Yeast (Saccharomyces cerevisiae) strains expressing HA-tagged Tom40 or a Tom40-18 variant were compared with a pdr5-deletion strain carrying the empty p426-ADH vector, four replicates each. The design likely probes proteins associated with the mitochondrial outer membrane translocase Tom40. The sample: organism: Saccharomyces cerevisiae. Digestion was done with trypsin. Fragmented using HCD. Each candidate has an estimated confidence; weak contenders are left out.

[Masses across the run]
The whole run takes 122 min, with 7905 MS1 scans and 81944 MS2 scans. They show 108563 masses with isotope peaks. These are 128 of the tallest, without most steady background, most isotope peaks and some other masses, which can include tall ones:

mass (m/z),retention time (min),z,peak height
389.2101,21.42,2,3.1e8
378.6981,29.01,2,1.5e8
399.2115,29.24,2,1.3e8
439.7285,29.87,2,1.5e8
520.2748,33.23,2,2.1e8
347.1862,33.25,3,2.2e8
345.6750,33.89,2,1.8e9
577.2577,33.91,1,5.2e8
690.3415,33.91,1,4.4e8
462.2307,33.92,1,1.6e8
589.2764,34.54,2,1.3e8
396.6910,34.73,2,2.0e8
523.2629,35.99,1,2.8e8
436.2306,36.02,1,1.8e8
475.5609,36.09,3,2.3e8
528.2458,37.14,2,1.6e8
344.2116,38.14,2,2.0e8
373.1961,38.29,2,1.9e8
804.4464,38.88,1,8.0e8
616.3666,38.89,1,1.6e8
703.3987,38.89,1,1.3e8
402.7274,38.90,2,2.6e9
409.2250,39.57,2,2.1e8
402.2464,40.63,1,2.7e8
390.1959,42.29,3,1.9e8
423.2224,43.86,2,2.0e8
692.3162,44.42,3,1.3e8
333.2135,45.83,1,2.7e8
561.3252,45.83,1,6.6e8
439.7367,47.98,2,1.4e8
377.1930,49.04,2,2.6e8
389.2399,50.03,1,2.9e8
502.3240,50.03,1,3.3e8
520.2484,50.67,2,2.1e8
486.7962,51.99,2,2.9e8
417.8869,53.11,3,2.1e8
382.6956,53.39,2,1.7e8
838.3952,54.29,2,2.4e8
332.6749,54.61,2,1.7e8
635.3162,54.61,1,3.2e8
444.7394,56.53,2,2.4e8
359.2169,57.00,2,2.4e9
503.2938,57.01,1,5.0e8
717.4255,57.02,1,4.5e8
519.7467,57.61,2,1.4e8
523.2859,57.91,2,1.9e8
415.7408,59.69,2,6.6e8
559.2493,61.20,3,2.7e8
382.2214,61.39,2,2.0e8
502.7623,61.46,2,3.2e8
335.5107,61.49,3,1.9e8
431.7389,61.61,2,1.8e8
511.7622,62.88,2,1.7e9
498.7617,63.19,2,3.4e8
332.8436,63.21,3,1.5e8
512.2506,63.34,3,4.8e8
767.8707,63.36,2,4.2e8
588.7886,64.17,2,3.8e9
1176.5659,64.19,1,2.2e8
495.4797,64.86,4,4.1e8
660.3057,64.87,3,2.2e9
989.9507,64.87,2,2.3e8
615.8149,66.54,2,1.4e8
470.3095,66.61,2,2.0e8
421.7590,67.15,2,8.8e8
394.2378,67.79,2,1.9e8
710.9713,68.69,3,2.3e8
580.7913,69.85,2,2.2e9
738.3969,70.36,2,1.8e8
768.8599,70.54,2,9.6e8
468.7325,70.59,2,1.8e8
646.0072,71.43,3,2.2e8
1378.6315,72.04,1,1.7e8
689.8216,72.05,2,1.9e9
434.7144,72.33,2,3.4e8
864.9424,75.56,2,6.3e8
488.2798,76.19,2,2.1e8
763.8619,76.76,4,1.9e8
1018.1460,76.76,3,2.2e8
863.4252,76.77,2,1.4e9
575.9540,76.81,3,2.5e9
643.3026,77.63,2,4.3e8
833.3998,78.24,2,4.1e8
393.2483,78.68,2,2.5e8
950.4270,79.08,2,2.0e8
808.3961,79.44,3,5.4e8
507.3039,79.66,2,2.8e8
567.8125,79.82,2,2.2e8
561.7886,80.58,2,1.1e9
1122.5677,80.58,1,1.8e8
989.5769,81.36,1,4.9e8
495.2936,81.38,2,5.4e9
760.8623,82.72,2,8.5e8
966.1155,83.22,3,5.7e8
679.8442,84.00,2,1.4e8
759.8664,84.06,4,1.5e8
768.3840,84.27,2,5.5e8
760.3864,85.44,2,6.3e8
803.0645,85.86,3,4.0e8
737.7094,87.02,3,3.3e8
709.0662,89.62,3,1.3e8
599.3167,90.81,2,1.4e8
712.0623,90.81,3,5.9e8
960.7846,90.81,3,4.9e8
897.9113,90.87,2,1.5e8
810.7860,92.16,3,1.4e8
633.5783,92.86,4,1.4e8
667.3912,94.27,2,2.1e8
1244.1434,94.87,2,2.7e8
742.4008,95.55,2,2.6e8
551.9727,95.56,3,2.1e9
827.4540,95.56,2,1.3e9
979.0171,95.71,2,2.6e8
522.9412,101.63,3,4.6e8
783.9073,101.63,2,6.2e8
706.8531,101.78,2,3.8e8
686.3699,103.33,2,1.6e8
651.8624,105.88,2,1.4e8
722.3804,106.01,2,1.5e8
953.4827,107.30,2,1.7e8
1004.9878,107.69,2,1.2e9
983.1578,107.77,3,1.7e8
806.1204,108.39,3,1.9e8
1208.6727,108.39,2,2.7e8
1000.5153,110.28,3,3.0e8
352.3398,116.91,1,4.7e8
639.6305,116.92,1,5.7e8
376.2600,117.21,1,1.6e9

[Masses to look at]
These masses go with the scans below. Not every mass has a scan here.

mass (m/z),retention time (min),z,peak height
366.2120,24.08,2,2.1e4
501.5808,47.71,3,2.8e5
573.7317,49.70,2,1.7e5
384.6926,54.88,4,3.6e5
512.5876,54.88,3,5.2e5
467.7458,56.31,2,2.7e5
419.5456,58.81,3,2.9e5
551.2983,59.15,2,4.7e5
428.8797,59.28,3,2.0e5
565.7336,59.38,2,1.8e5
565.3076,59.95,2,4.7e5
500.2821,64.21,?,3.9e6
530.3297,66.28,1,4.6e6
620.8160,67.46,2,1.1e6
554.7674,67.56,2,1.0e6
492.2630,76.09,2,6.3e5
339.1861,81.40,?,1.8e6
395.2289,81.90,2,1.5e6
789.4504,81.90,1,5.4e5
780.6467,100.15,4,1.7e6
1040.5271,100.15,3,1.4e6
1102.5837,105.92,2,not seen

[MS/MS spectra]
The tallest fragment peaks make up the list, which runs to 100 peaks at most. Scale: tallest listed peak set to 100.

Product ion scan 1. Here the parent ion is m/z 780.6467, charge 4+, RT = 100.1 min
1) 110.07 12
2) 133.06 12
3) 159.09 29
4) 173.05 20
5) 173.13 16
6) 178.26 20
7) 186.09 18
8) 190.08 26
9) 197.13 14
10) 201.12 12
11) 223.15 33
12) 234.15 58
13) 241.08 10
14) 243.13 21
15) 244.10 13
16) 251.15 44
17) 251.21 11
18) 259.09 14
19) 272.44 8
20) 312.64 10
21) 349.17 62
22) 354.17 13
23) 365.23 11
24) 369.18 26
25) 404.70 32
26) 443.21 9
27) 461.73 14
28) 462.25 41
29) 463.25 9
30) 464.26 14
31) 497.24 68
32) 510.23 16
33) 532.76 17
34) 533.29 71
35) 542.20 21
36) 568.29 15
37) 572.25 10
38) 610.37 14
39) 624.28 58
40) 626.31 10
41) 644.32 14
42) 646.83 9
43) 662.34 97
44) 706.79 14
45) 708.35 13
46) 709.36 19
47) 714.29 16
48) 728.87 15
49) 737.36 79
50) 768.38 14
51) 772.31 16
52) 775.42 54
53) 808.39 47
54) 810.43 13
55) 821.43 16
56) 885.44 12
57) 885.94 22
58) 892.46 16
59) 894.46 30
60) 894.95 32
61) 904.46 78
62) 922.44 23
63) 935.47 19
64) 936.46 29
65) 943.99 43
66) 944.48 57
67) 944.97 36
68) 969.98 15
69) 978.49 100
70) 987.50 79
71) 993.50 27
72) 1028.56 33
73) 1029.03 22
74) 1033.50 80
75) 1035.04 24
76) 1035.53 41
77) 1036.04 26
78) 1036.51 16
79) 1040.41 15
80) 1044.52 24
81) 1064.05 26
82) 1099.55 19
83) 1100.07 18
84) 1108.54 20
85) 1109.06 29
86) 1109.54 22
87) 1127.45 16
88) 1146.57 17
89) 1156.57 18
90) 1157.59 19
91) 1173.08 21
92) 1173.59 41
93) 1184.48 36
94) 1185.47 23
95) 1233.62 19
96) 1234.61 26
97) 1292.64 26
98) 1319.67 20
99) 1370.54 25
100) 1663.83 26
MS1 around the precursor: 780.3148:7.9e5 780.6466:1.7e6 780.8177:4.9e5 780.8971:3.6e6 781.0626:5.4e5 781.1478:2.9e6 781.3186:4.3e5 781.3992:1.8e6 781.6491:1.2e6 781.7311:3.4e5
Best hit: HISGDGGLANAAAIAHPSFVSIEEIEAIDSK
Chance of being right: 99%
Labelled peaks: 110.07 is imm(H), 173.05 is int(GD), 173.13 is int(IS-CO), 186.09 is int(AN), 201.12 is int(IS), 223.15 is a2, 234.15 is y2, 243.13 is int(IE), 251.15 is b2, 312.64 is b7++, 349.17 is y3, 369.18 is b8++, 404.70 is b9++, 443.21 is int(EIEA), 461.73 is b10++, 462.25 is y4, 497.24 is b11++, 510.23 is b5, 532.76 is b12++, 533.29 is y5, 568.29 is b13++, 624.28 is b7, 644.32 is y6-H2O, 662.34 is y6, 728.87 is b16++, 737.36 is b8, 768.38 is b17-H2O++, 775.42 is y7, 808.39 is b9, 885.44 is b19-H2O++, 885.94 is b19-NH3++, 904.46 is y8, 922.44 is b10, 935.47 is b20-NH3++, 936.46 is y17++, 943.99 is b20++, 944.48 is b20++ 13C, 978.49 is b21-H2O++, 987.50 is b21++, 1033.50 is y9, 1035.04 is b22-H2O++, 1035.53 is b22-NH3++, 1064.05 is y20++, 1099.55 is b23-H2O++, 1108.54 is b23++, 1146.57 is y10, 1156.57 is y22++, 1173.08 is b24++, 1173.59 is b24++ 13C, 1233.62 is y11, 1319.67 is b15, 1663.83 is y15

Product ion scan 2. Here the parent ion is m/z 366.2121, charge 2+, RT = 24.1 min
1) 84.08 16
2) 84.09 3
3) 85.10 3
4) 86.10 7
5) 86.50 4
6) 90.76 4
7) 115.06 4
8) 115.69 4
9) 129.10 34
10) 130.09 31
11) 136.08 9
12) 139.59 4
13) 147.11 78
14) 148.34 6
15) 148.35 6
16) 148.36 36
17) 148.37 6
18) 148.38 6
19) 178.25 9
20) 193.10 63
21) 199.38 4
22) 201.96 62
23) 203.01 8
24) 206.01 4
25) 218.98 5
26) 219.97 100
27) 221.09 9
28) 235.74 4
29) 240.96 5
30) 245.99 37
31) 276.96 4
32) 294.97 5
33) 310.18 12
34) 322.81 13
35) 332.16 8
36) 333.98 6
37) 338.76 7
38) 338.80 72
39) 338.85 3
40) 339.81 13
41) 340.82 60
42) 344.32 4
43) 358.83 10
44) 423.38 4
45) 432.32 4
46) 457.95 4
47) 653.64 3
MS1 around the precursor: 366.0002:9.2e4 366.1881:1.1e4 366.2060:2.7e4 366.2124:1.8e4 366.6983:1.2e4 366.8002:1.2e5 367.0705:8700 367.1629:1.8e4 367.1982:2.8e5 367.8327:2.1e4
Best hit: unassigned

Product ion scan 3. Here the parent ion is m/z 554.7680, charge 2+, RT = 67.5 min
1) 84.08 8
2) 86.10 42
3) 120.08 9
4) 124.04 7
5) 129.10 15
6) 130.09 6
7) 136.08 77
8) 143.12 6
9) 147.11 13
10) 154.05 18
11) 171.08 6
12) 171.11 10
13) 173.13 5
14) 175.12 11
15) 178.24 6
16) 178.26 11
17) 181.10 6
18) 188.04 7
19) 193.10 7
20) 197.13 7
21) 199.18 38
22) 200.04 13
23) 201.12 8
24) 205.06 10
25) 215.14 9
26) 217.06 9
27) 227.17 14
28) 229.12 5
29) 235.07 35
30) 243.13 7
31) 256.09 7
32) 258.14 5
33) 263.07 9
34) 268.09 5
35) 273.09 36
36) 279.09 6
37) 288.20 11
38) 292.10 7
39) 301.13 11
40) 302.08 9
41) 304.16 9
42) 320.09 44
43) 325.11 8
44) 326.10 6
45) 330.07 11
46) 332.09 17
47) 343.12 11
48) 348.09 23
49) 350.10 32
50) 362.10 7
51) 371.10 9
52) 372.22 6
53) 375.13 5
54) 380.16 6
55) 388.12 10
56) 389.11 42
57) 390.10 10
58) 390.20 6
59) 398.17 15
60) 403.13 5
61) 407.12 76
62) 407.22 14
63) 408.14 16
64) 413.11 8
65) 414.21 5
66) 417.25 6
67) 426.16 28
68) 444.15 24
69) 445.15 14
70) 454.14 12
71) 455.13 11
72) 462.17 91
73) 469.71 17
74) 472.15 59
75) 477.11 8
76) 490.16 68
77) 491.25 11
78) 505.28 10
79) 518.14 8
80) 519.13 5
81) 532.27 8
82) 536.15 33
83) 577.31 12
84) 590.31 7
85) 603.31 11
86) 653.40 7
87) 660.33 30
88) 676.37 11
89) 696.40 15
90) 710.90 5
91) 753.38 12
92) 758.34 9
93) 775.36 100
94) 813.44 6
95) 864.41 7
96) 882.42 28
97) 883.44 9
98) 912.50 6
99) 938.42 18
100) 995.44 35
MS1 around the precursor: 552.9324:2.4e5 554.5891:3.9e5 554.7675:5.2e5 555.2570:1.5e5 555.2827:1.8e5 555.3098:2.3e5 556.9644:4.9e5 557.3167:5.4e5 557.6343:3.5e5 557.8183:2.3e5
Best hit: LGYN[Deamidated]GADEIR
Chance of being right: 99%
Labelled peaks: 86.10 is imm(L/I), 136.08 is imm(Y), 143.12 is a2, 171.11 is b2, 175.12 is y1, 288.20 is y2, 417.25 is y3, 469.71 is y8++, 532.27 is y4, 603.31 is y5, 660.33 is y6, 758.34 is y7-NH3, 775.36 is y7, 938.42 is y8, 995.44 is y9

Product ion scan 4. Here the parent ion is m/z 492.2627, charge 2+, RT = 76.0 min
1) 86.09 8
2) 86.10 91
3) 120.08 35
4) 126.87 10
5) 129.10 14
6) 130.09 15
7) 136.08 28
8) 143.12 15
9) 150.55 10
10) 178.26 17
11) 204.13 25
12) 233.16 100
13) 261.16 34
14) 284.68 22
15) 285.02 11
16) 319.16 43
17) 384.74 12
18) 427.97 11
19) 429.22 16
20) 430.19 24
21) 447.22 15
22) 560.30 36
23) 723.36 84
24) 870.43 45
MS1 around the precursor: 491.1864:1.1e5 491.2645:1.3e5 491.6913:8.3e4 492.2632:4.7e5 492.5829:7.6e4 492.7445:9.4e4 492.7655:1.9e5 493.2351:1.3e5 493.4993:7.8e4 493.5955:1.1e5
Best hit: IFYIQN[Deamidated]GK
Chance of being right: 99%
Labelled peaks: 86.10 is imm(L/I), 120.08 is imm(F), 129.10 is y1-H2O, 130.09 is y1-NH3, 136.08 is imm(Y), 204.13 is y2, 233.16 is a2, 261.16 is b2, 319.16 is y3, 430.19 is y4-NH3, 447.22 is y4, 560.30 is y5, 723.36 is y6, 870.43 is y7

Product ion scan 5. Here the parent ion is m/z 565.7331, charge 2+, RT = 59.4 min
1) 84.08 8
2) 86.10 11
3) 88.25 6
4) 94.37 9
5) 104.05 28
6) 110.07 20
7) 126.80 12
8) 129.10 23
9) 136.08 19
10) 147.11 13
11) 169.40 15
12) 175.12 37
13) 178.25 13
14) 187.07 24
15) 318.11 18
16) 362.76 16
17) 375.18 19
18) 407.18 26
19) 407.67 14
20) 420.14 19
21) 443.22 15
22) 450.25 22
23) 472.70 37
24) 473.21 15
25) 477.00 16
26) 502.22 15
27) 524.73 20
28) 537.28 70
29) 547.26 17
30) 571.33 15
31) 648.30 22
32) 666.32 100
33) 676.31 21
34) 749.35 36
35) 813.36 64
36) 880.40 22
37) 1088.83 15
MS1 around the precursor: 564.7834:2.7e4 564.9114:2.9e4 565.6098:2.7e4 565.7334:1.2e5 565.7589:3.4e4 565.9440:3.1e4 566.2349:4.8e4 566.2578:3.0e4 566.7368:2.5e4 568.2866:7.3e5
Best hit: ADMM[Oxidation]ESQFR
Chance of being right: 99%
Labelled peaks: 104.05 is imm(M), 175.12 is y1, 187.07 is b2, 318.11 is b3, 375.18 is y6-CH4SO++, 407.18 is y6++, 450.25 is y3, 472.70 is y7++, 537.28 is y4, 648.30 is y5-H2O, 666.32 is y5, 813.36 is y6, 880.40 is y7-CH4SO

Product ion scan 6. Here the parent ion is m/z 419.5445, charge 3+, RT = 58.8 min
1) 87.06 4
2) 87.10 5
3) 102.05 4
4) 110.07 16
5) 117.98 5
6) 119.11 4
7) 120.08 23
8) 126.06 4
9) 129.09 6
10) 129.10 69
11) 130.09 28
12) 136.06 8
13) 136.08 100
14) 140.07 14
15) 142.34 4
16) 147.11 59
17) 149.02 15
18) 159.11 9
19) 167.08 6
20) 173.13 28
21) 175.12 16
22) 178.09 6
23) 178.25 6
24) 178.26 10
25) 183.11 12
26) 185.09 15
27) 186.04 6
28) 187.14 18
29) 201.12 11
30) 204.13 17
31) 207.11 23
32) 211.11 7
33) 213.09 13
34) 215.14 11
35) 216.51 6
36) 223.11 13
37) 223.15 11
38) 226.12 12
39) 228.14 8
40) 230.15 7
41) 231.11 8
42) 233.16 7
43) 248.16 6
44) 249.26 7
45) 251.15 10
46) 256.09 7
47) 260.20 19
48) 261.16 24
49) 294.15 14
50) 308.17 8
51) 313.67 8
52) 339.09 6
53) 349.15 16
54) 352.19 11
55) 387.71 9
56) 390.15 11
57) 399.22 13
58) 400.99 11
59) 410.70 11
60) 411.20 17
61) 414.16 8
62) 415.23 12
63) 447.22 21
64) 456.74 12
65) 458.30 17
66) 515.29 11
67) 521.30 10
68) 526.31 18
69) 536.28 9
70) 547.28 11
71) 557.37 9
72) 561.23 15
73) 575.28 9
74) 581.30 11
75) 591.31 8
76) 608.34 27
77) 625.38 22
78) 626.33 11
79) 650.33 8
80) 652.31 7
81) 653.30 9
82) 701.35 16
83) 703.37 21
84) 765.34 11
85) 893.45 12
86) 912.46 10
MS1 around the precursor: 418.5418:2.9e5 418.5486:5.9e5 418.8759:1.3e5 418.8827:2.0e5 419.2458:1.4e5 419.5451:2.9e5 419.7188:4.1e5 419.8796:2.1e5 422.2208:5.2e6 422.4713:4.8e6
Best hit: YSLKDNEIM[Oxidation]K
Chance of being right: 99%
Labelled peaks: 87.06 is imm(N), 102.05 is imm(E), 129.10 is y1-H2O, 130.09 is y1-NH3, 136.08 is imm(Y), 147.11 is y1, 223.11 is a2, 230.15 is y2-CH4SO, 294.15 is y2, 415.23 is y7-CH4SO++, 447.22 is y7++, 536.28 is y4, 547.28 is y9++, 650.33 is y5, 701.35 is y6-CH4SO, 765.34 is y6, 893.45 is y7

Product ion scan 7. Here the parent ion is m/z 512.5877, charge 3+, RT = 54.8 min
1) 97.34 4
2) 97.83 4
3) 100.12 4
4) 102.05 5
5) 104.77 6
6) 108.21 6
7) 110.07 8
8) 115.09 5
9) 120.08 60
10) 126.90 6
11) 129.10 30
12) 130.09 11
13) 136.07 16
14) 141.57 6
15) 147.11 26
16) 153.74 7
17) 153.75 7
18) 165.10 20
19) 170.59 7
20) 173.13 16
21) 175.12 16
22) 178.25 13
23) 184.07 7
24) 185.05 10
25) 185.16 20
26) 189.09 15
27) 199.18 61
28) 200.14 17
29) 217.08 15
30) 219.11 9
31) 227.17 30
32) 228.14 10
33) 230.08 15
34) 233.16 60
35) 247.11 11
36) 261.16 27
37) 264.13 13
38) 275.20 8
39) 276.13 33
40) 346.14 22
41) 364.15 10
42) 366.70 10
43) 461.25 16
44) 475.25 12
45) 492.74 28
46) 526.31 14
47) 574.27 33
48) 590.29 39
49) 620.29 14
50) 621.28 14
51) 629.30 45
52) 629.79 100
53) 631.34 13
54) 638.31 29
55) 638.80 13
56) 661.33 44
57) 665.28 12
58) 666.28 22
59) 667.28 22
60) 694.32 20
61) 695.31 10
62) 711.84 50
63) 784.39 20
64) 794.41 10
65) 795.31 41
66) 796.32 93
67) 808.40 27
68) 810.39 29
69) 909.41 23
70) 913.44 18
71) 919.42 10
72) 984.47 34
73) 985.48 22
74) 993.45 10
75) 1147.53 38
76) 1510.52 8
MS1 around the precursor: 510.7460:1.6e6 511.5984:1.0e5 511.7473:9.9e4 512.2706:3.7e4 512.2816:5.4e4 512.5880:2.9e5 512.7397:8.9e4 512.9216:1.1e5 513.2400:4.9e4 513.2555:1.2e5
Best hit: IFQYAEEEHNKK
Chance of being right: 99%
Labelled peaks: 102.05 is imm(E), 110.07 is imm(H), 120.08 is imm(F), 129.10 is y1-H2O, 130.09 is y1-NH3, 136.07 is imm(Y), 147.11 is y1, 233.16 is a2, 261.16 is b2, 275.20 is y2, 346.14 is int(YAE-H2O), 364.15 is int(YAE), 492.74 is y8++, 526.31 is y4, 574.27 is y9++, 629.30 is y10-H2O++, 629.79 is y10-NH3++, 638.31 is y10++, 711.84 is y11++, 784.39 is y6, 913.44 is y7, 984.47 is y8, 1147.53 is y9

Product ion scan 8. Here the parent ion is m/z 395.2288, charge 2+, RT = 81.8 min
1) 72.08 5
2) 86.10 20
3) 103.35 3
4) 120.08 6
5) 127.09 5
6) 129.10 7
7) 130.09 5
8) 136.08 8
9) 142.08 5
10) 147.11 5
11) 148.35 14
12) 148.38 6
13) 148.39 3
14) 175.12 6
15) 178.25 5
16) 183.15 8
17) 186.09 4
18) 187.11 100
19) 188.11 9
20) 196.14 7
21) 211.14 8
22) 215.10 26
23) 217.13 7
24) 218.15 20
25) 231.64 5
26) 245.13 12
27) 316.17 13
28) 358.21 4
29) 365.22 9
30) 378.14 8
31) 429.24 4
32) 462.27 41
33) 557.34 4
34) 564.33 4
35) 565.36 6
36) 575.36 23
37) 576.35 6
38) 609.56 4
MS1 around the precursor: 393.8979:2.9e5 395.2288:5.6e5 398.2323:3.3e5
Best hit: DVLPFAK
Chance of being right: 98%
Labelled peaks: 72.08 is imm(V), 86.10 is imm(L/I), 120.08 is imm(F), 129.10 is y1-H2O, 130.09 is y1-NH3, 147.11 is y1, 183.15 is int(LP-CO), 187.11 is a2, 211.14 is int(LP), 215.10 is b2, 217.13 is int(PF-CO), 218.15 is y2, 231.64 is y4++, 245.13 is int(PF), 316.17 is int(PFA), 358.21 is int(LPF), 365.22 is y3, 429.24 is int(LPFA), 462.27 is y4, 575.36 is y5

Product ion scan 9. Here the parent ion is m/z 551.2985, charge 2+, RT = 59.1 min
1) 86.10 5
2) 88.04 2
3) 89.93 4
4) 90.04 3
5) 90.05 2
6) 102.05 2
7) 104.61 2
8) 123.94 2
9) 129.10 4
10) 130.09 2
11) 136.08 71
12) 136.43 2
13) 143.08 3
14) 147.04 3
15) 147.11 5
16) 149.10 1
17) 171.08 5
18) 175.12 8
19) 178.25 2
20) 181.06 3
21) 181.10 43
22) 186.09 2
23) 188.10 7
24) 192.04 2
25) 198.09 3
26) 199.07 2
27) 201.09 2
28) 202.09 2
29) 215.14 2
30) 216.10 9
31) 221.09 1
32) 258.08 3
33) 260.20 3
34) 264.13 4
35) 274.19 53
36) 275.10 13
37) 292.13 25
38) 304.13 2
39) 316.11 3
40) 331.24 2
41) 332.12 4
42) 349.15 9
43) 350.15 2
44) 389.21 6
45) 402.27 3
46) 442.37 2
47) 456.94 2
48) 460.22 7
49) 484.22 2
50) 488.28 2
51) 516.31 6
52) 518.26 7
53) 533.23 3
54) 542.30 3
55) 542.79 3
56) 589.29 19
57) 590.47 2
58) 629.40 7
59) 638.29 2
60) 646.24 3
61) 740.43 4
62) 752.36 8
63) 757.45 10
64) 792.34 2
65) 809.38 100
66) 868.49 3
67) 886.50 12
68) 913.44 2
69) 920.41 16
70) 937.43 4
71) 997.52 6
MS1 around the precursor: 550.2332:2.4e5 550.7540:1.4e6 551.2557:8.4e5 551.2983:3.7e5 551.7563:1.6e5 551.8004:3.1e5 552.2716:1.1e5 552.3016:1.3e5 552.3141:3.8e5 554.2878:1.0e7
Best hit: NTEQINAAIK
Chance of being right: 99%
Labelled peaks: 86.10 is imm(L/I), 102.05 is imm(E), 129.10 is y1-H2O, 130.09 is y1-NH3, 147.11 is y1, 188.10 is a2, 198.09 is b2-H2O, 199.07 is b2-NH3, 216.10 is b2, 260.20 is y2, 331.24 is y3, 402.27 is y4, 516.31 is y5, 542.79 is precursor-NH3++, 629.40 is y6, 740.43 is y7-NH3, 757.45 is y7, 868.49 is y8-H2O, 886.50 is y8

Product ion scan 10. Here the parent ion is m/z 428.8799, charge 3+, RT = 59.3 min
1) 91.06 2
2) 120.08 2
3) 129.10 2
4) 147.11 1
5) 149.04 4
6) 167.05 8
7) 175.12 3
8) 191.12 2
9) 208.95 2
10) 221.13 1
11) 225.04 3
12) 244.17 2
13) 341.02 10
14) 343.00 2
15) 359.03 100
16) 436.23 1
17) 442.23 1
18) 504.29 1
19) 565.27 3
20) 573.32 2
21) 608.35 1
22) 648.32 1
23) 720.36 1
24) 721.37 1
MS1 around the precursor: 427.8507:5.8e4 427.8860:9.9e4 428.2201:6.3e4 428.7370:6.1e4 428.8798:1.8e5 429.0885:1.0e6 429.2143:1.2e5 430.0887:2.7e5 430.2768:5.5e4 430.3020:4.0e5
Best hit: KTETLM[Oxidation]ENFR
Chance of being right: 90%
Labelled peaks: 120.08 is imm(F), 175.12 is y1, 436.23 is y3, 442.23 is b4-H2O, 565.27 is y4, 573.32 is b5, 720.36 is b6

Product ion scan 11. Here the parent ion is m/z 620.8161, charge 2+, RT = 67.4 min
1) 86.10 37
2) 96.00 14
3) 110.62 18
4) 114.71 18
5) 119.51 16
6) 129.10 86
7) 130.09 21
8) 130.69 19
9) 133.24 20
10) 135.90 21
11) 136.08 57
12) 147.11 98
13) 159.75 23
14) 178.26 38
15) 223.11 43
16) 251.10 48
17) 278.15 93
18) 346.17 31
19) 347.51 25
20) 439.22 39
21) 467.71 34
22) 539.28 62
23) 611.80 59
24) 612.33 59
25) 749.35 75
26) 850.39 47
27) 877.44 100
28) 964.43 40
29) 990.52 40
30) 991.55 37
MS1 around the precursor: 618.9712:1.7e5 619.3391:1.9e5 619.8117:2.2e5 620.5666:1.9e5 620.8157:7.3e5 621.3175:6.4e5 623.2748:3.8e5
Compared with scan 6, the neutral mass is about 15.99 Da lighter. The peaks in common include scan 6's y1. Moved by the same mass, divided by the ion's charge: scan 6's y2 to 278.15, y7 to 877.44, y7++ to 439.22, y9++ to 539.28.
Best hit: YSLKDNEIMK
Chance of being right: 99%
Labelled peaks: 86.10 is imm(L/I), 129.10 is y1-H2O, 130.09 is y1-NH3, 136.08 is imm(Y), 147.11 is y1, 223.11 is a2, 251.10 is b2, 278.15 is y2, 346.17 is b3-H2O, 439.22 is y7++, 539.28 is y9++, 611.80 is precursor-H2O++, 850.39 is b7, 877.44 is y7, 990.52 is y8

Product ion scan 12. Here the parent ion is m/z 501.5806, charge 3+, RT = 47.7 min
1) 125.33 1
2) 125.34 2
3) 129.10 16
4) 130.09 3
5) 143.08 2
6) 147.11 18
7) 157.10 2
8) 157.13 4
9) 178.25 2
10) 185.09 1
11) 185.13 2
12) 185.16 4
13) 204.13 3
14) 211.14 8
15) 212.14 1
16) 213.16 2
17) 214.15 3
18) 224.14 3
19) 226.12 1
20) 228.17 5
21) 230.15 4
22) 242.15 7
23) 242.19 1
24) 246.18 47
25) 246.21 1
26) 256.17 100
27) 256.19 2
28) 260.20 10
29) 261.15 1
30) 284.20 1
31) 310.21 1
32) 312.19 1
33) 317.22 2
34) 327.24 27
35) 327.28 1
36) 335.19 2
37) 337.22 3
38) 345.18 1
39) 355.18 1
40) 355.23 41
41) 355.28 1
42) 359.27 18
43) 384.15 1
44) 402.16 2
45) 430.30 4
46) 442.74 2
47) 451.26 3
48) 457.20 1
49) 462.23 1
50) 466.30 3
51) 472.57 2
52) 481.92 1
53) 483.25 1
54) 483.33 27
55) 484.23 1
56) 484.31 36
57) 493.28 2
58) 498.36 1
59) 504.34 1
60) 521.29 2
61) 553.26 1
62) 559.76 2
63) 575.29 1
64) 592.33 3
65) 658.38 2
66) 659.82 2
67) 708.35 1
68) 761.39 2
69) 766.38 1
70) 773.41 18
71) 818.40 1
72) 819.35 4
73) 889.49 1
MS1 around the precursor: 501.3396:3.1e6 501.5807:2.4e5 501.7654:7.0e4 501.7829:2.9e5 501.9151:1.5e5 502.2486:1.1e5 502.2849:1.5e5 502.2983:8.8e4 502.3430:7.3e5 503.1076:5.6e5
Best hit: SPISHGSAC[+71.0371]ASVTSK
Chance of being right: 85%
Not ruled out: something else, probability 15%
Labelled peaks: 129.10 is y1-H2O, 130.09 is y1-NH3, 147.11 is y1, 157.10 is a2, 185.09 is b2, 261.15 is y5++, 335.19 is y3, 472.57 is y14+++, 521.29 is y5, 559.76 is y11++, 592.33 is y6, 659.82 is y13++, 708.35 is y14++, 766.38 is y7

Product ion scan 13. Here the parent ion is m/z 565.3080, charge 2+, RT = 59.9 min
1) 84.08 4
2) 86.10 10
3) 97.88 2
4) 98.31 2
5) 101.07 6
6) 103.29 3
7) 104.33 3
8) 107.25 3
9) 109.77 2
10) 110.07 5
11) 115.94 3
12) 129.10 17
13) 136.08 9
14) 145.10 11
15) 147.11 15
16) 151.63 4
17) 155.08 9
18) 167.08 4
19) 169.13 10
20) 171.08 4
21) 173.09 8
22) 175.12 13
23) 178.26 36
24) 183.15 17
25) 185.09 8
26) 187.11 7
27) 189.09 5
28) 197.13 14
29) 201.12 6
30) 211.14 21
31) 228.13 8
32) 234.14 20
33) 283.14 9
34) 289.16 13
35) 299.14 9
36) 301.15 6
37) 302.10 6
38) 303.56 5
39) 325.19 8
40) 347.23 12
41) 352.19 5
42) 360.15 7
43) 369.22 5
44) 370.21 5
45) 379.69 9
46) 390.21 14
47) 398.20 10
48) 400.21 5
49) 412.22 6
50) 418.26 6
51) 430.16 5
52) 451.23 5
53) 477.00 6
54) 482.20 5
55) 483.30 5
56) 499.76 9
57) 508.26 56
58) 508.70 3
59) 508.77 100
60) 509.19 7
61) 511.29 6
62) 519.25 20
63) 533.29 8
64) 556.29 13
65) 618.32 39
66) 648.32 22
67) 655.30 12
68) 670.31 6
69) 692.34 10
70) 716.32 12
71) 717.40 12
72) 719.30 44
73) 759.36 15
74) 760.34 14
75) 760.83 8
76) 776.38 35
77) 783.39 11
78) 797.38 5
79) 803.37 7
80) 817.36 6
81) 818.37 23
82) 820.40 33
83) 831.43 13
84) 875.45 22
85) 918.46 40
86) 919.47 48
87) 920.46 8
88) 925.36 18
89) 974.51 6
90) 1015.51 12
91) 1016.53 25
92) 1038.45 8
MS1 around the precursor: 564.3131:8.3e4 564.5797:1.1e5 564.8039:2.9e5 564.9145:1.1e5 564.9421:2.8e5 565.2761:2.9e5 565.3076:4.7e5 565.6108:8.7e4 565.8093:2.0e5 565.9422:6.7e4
Best hit: IPVQETDISK
Chance of being right: 99%
Labelled peaks: 84.08 is imm(K-NH3), 86.10 is imm(L/I), 101.07 is imm(Q), 129.10 is y1-H2O, 147.11 is y1, 183.15 is a2, 211.14 is b2, 234.14 is y2, 325.19 is int(PVQ), 347.23 is y3, 499.76 is y9-H2O++, 508.77 is y9++, 692.34 is y6, 783.39 is b7, 803.37 is y7-NH3, 820.40 is y7, 919.47 is y8, 1016.53 is y9
Probable second peptide in the scan: KM[Oxidation]EAQDVVQDDALSK/3 at m/z 564.94, with 418.26 is y4, 533.29 is y5, 648.32 is y6, 719.30 is b6, 776.38 is y7, 818.37 is b7, 875.45 is y8, 974.51 is y9

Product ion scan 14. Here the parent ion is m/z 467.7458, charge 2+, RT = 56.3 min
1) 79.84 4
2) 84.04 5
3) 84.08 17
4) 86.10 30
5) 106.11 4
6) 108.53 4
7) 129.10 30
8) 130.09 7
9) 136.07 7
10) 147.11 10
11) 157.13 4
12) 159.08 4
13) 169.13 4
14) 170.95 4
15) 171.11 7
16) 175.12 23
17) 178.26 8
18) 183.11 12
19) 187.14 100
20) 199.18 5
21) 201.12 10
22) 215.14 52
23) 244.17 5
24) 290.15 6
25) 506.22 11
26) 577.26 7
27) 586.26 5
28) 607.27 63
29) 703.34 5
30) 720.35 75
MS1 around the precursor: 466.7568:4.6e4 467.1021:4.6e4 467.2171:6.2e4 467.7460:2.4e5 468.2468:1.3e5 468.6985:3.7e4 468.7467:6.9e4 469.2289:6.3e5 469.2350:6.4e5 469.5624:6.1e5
Best hit: TLITSEDR
Chance of being right: 98%
Labelled peaks: 84.04 is imm(E-H2O), 86.10 is imm(L/I), 175.12 is y1, 187.14 is a2, 215.14 is b2, 290.15 is y2, 506.22 is y4, 607.27 is y5, 720.35 is y6

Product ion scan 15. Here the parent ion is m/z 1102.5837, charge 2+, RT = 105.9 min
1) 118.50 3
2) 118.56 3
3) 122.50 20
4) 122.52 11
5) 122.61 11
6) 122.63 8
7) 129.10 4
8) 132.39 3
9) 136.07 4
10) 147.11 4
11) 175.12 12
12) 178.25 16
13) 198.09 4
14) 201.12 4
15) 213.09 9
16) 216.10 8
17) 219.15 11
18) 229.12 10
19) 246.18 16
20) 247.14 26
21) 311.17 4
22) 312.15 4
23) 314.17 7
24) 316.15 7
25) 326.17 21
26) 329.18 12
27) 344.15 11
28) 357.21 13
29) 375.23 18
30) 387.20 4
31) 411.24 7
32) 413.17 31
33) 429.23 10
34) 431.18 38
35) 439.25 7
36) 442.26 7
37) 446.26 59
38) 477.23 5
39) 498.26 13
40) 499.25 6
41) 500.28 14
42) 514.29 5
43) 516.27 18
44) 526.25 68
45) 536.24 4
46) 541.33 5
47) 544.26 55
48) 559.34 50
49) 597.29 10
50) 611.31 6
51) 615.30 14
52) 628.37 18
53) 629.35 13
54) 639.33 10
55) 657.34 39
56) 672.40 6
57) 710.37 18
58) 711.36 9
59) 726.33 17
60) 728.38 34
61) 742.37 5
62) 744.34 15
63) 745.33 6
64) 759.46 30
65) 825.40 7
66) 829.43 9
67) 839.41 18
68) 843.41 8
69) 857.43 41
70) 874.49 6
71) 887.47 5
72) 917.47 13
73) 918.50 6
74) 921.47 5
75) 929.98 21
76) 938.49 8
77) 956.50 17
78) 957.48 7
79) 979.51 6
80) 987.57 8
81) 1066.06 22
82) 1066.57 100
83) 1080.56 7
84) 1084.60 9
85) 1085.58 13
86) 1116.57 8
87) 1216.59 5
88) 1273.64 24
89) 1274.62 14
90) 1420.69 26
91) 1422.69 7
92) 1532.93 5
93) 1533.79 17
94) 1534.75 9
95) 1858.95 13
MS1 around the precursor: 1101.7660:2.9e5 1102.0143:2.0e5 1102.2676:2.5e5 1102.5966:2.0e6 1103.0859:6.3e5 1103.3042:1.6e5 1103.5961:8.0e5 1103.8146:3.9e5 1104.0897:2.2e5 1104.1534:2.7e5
Best hit: VFVPDILFGDAISSDKPIDR
Chance of being right: 99%
Labelled peaks: 175.12 is y1, 219.15 is a2, 247.14 is b2, 500.28 is y4, 628.37 is y5, 917.47 is y8, 921.47 is y17-NH3++, 929.98 is y17++, 979.51 is y18++, 1085.58 is b10-H2O, 1216.59 is y11, 1273.64 is y12, 1420.69 is y13, 1533.79 is y14, 1858.95 is y17

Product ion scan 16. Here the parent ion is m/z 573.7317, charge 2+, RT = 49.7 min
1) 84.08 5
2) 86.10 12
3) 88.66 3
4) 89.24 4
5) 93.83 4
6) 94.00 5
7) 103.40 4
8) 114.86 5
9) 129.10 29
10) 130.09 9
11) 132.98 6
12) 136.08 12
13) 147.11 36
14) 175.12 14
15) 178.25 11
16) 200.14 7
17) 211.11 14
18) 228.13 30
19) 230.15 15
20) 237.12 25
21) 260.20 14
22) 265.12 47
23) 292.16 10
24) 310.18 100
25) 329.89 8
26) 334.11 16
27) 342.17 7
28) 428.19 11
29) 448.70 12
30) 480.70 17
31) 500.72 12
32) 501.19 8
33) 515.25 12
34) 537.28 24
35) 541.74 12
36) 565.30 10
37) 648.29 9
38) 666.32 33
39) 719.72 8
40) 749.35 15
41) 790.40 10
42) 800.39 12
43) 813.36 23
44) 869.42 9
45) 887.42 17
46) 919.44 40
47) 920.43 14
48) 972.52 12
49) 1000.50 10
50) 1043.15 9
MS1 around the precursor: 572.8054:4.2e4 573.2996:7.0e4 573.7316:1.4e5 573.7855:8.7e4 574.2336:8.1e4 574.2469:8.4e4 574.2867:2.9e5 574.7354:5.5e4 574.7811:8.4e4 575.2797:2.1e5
Compared with scan 5, the neutral mass is about 16.00 Da heavier. Recurring here: that scan's y1, y4, y5 and y6. Moved by the same mass, divided by the ion's charge: scan 5's b3 to 334.11, y7++ to 480.70.
Best hit: ADM[Oxidation]M[Oxidation]ESQFR
Chance of being right: 99%
Labelled peaks: 175.12 is y1, 334.11 is b3, 448.70 is y7-CH4SO++, 480.70 is y7++, 537.28 is y4, 666.32 is y5, 749.35 is y6-CH4SO, 813.36 is y6

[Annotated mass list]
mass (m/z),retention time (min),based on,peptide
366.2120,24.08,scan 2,unassigned
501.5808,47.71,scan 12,SPISHGSAC[+71.0371]ASVTSK
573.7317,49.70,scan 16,ADM[Oxidation]M[Oxidation]ESQFR
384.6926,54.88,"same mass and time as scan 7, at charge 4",IFQYAEEEHNKK
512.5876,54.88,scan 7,IFQYAEEEHNKK
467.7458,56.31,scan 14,TLITSEDR
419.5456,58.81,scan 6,YSLKDNEIM[Oxidation]K
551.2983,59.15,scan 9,NTEQINAAIK
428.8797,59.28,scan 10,KTETLM[Oxidation]ENFR
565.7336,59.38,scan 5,ADMM[Oxidation]ESQFR
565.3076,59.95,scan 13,IPVQETDISK
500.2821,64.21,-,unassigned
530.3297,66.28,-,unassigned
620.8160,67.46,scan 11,YSLKDNEIMK
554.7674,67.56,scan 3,LGYN[Deamidated]GADEIR
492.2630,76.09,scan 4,IFYIQN[Deamidated]GK
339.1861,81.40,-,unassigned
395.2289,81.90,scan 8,DVLPFAK
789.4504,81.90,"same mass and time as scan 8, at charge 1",DVLPFAK
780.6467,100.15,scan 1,HISGDGGLANAAAIAHPSFVSIEEIEAIDSK
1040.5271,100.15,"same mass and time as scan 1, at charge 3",HISGDGGLANAAAIAHPSFVSIEEIEAIDSK
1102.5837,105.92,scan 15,VFVPDILFGDAISSDKPIDR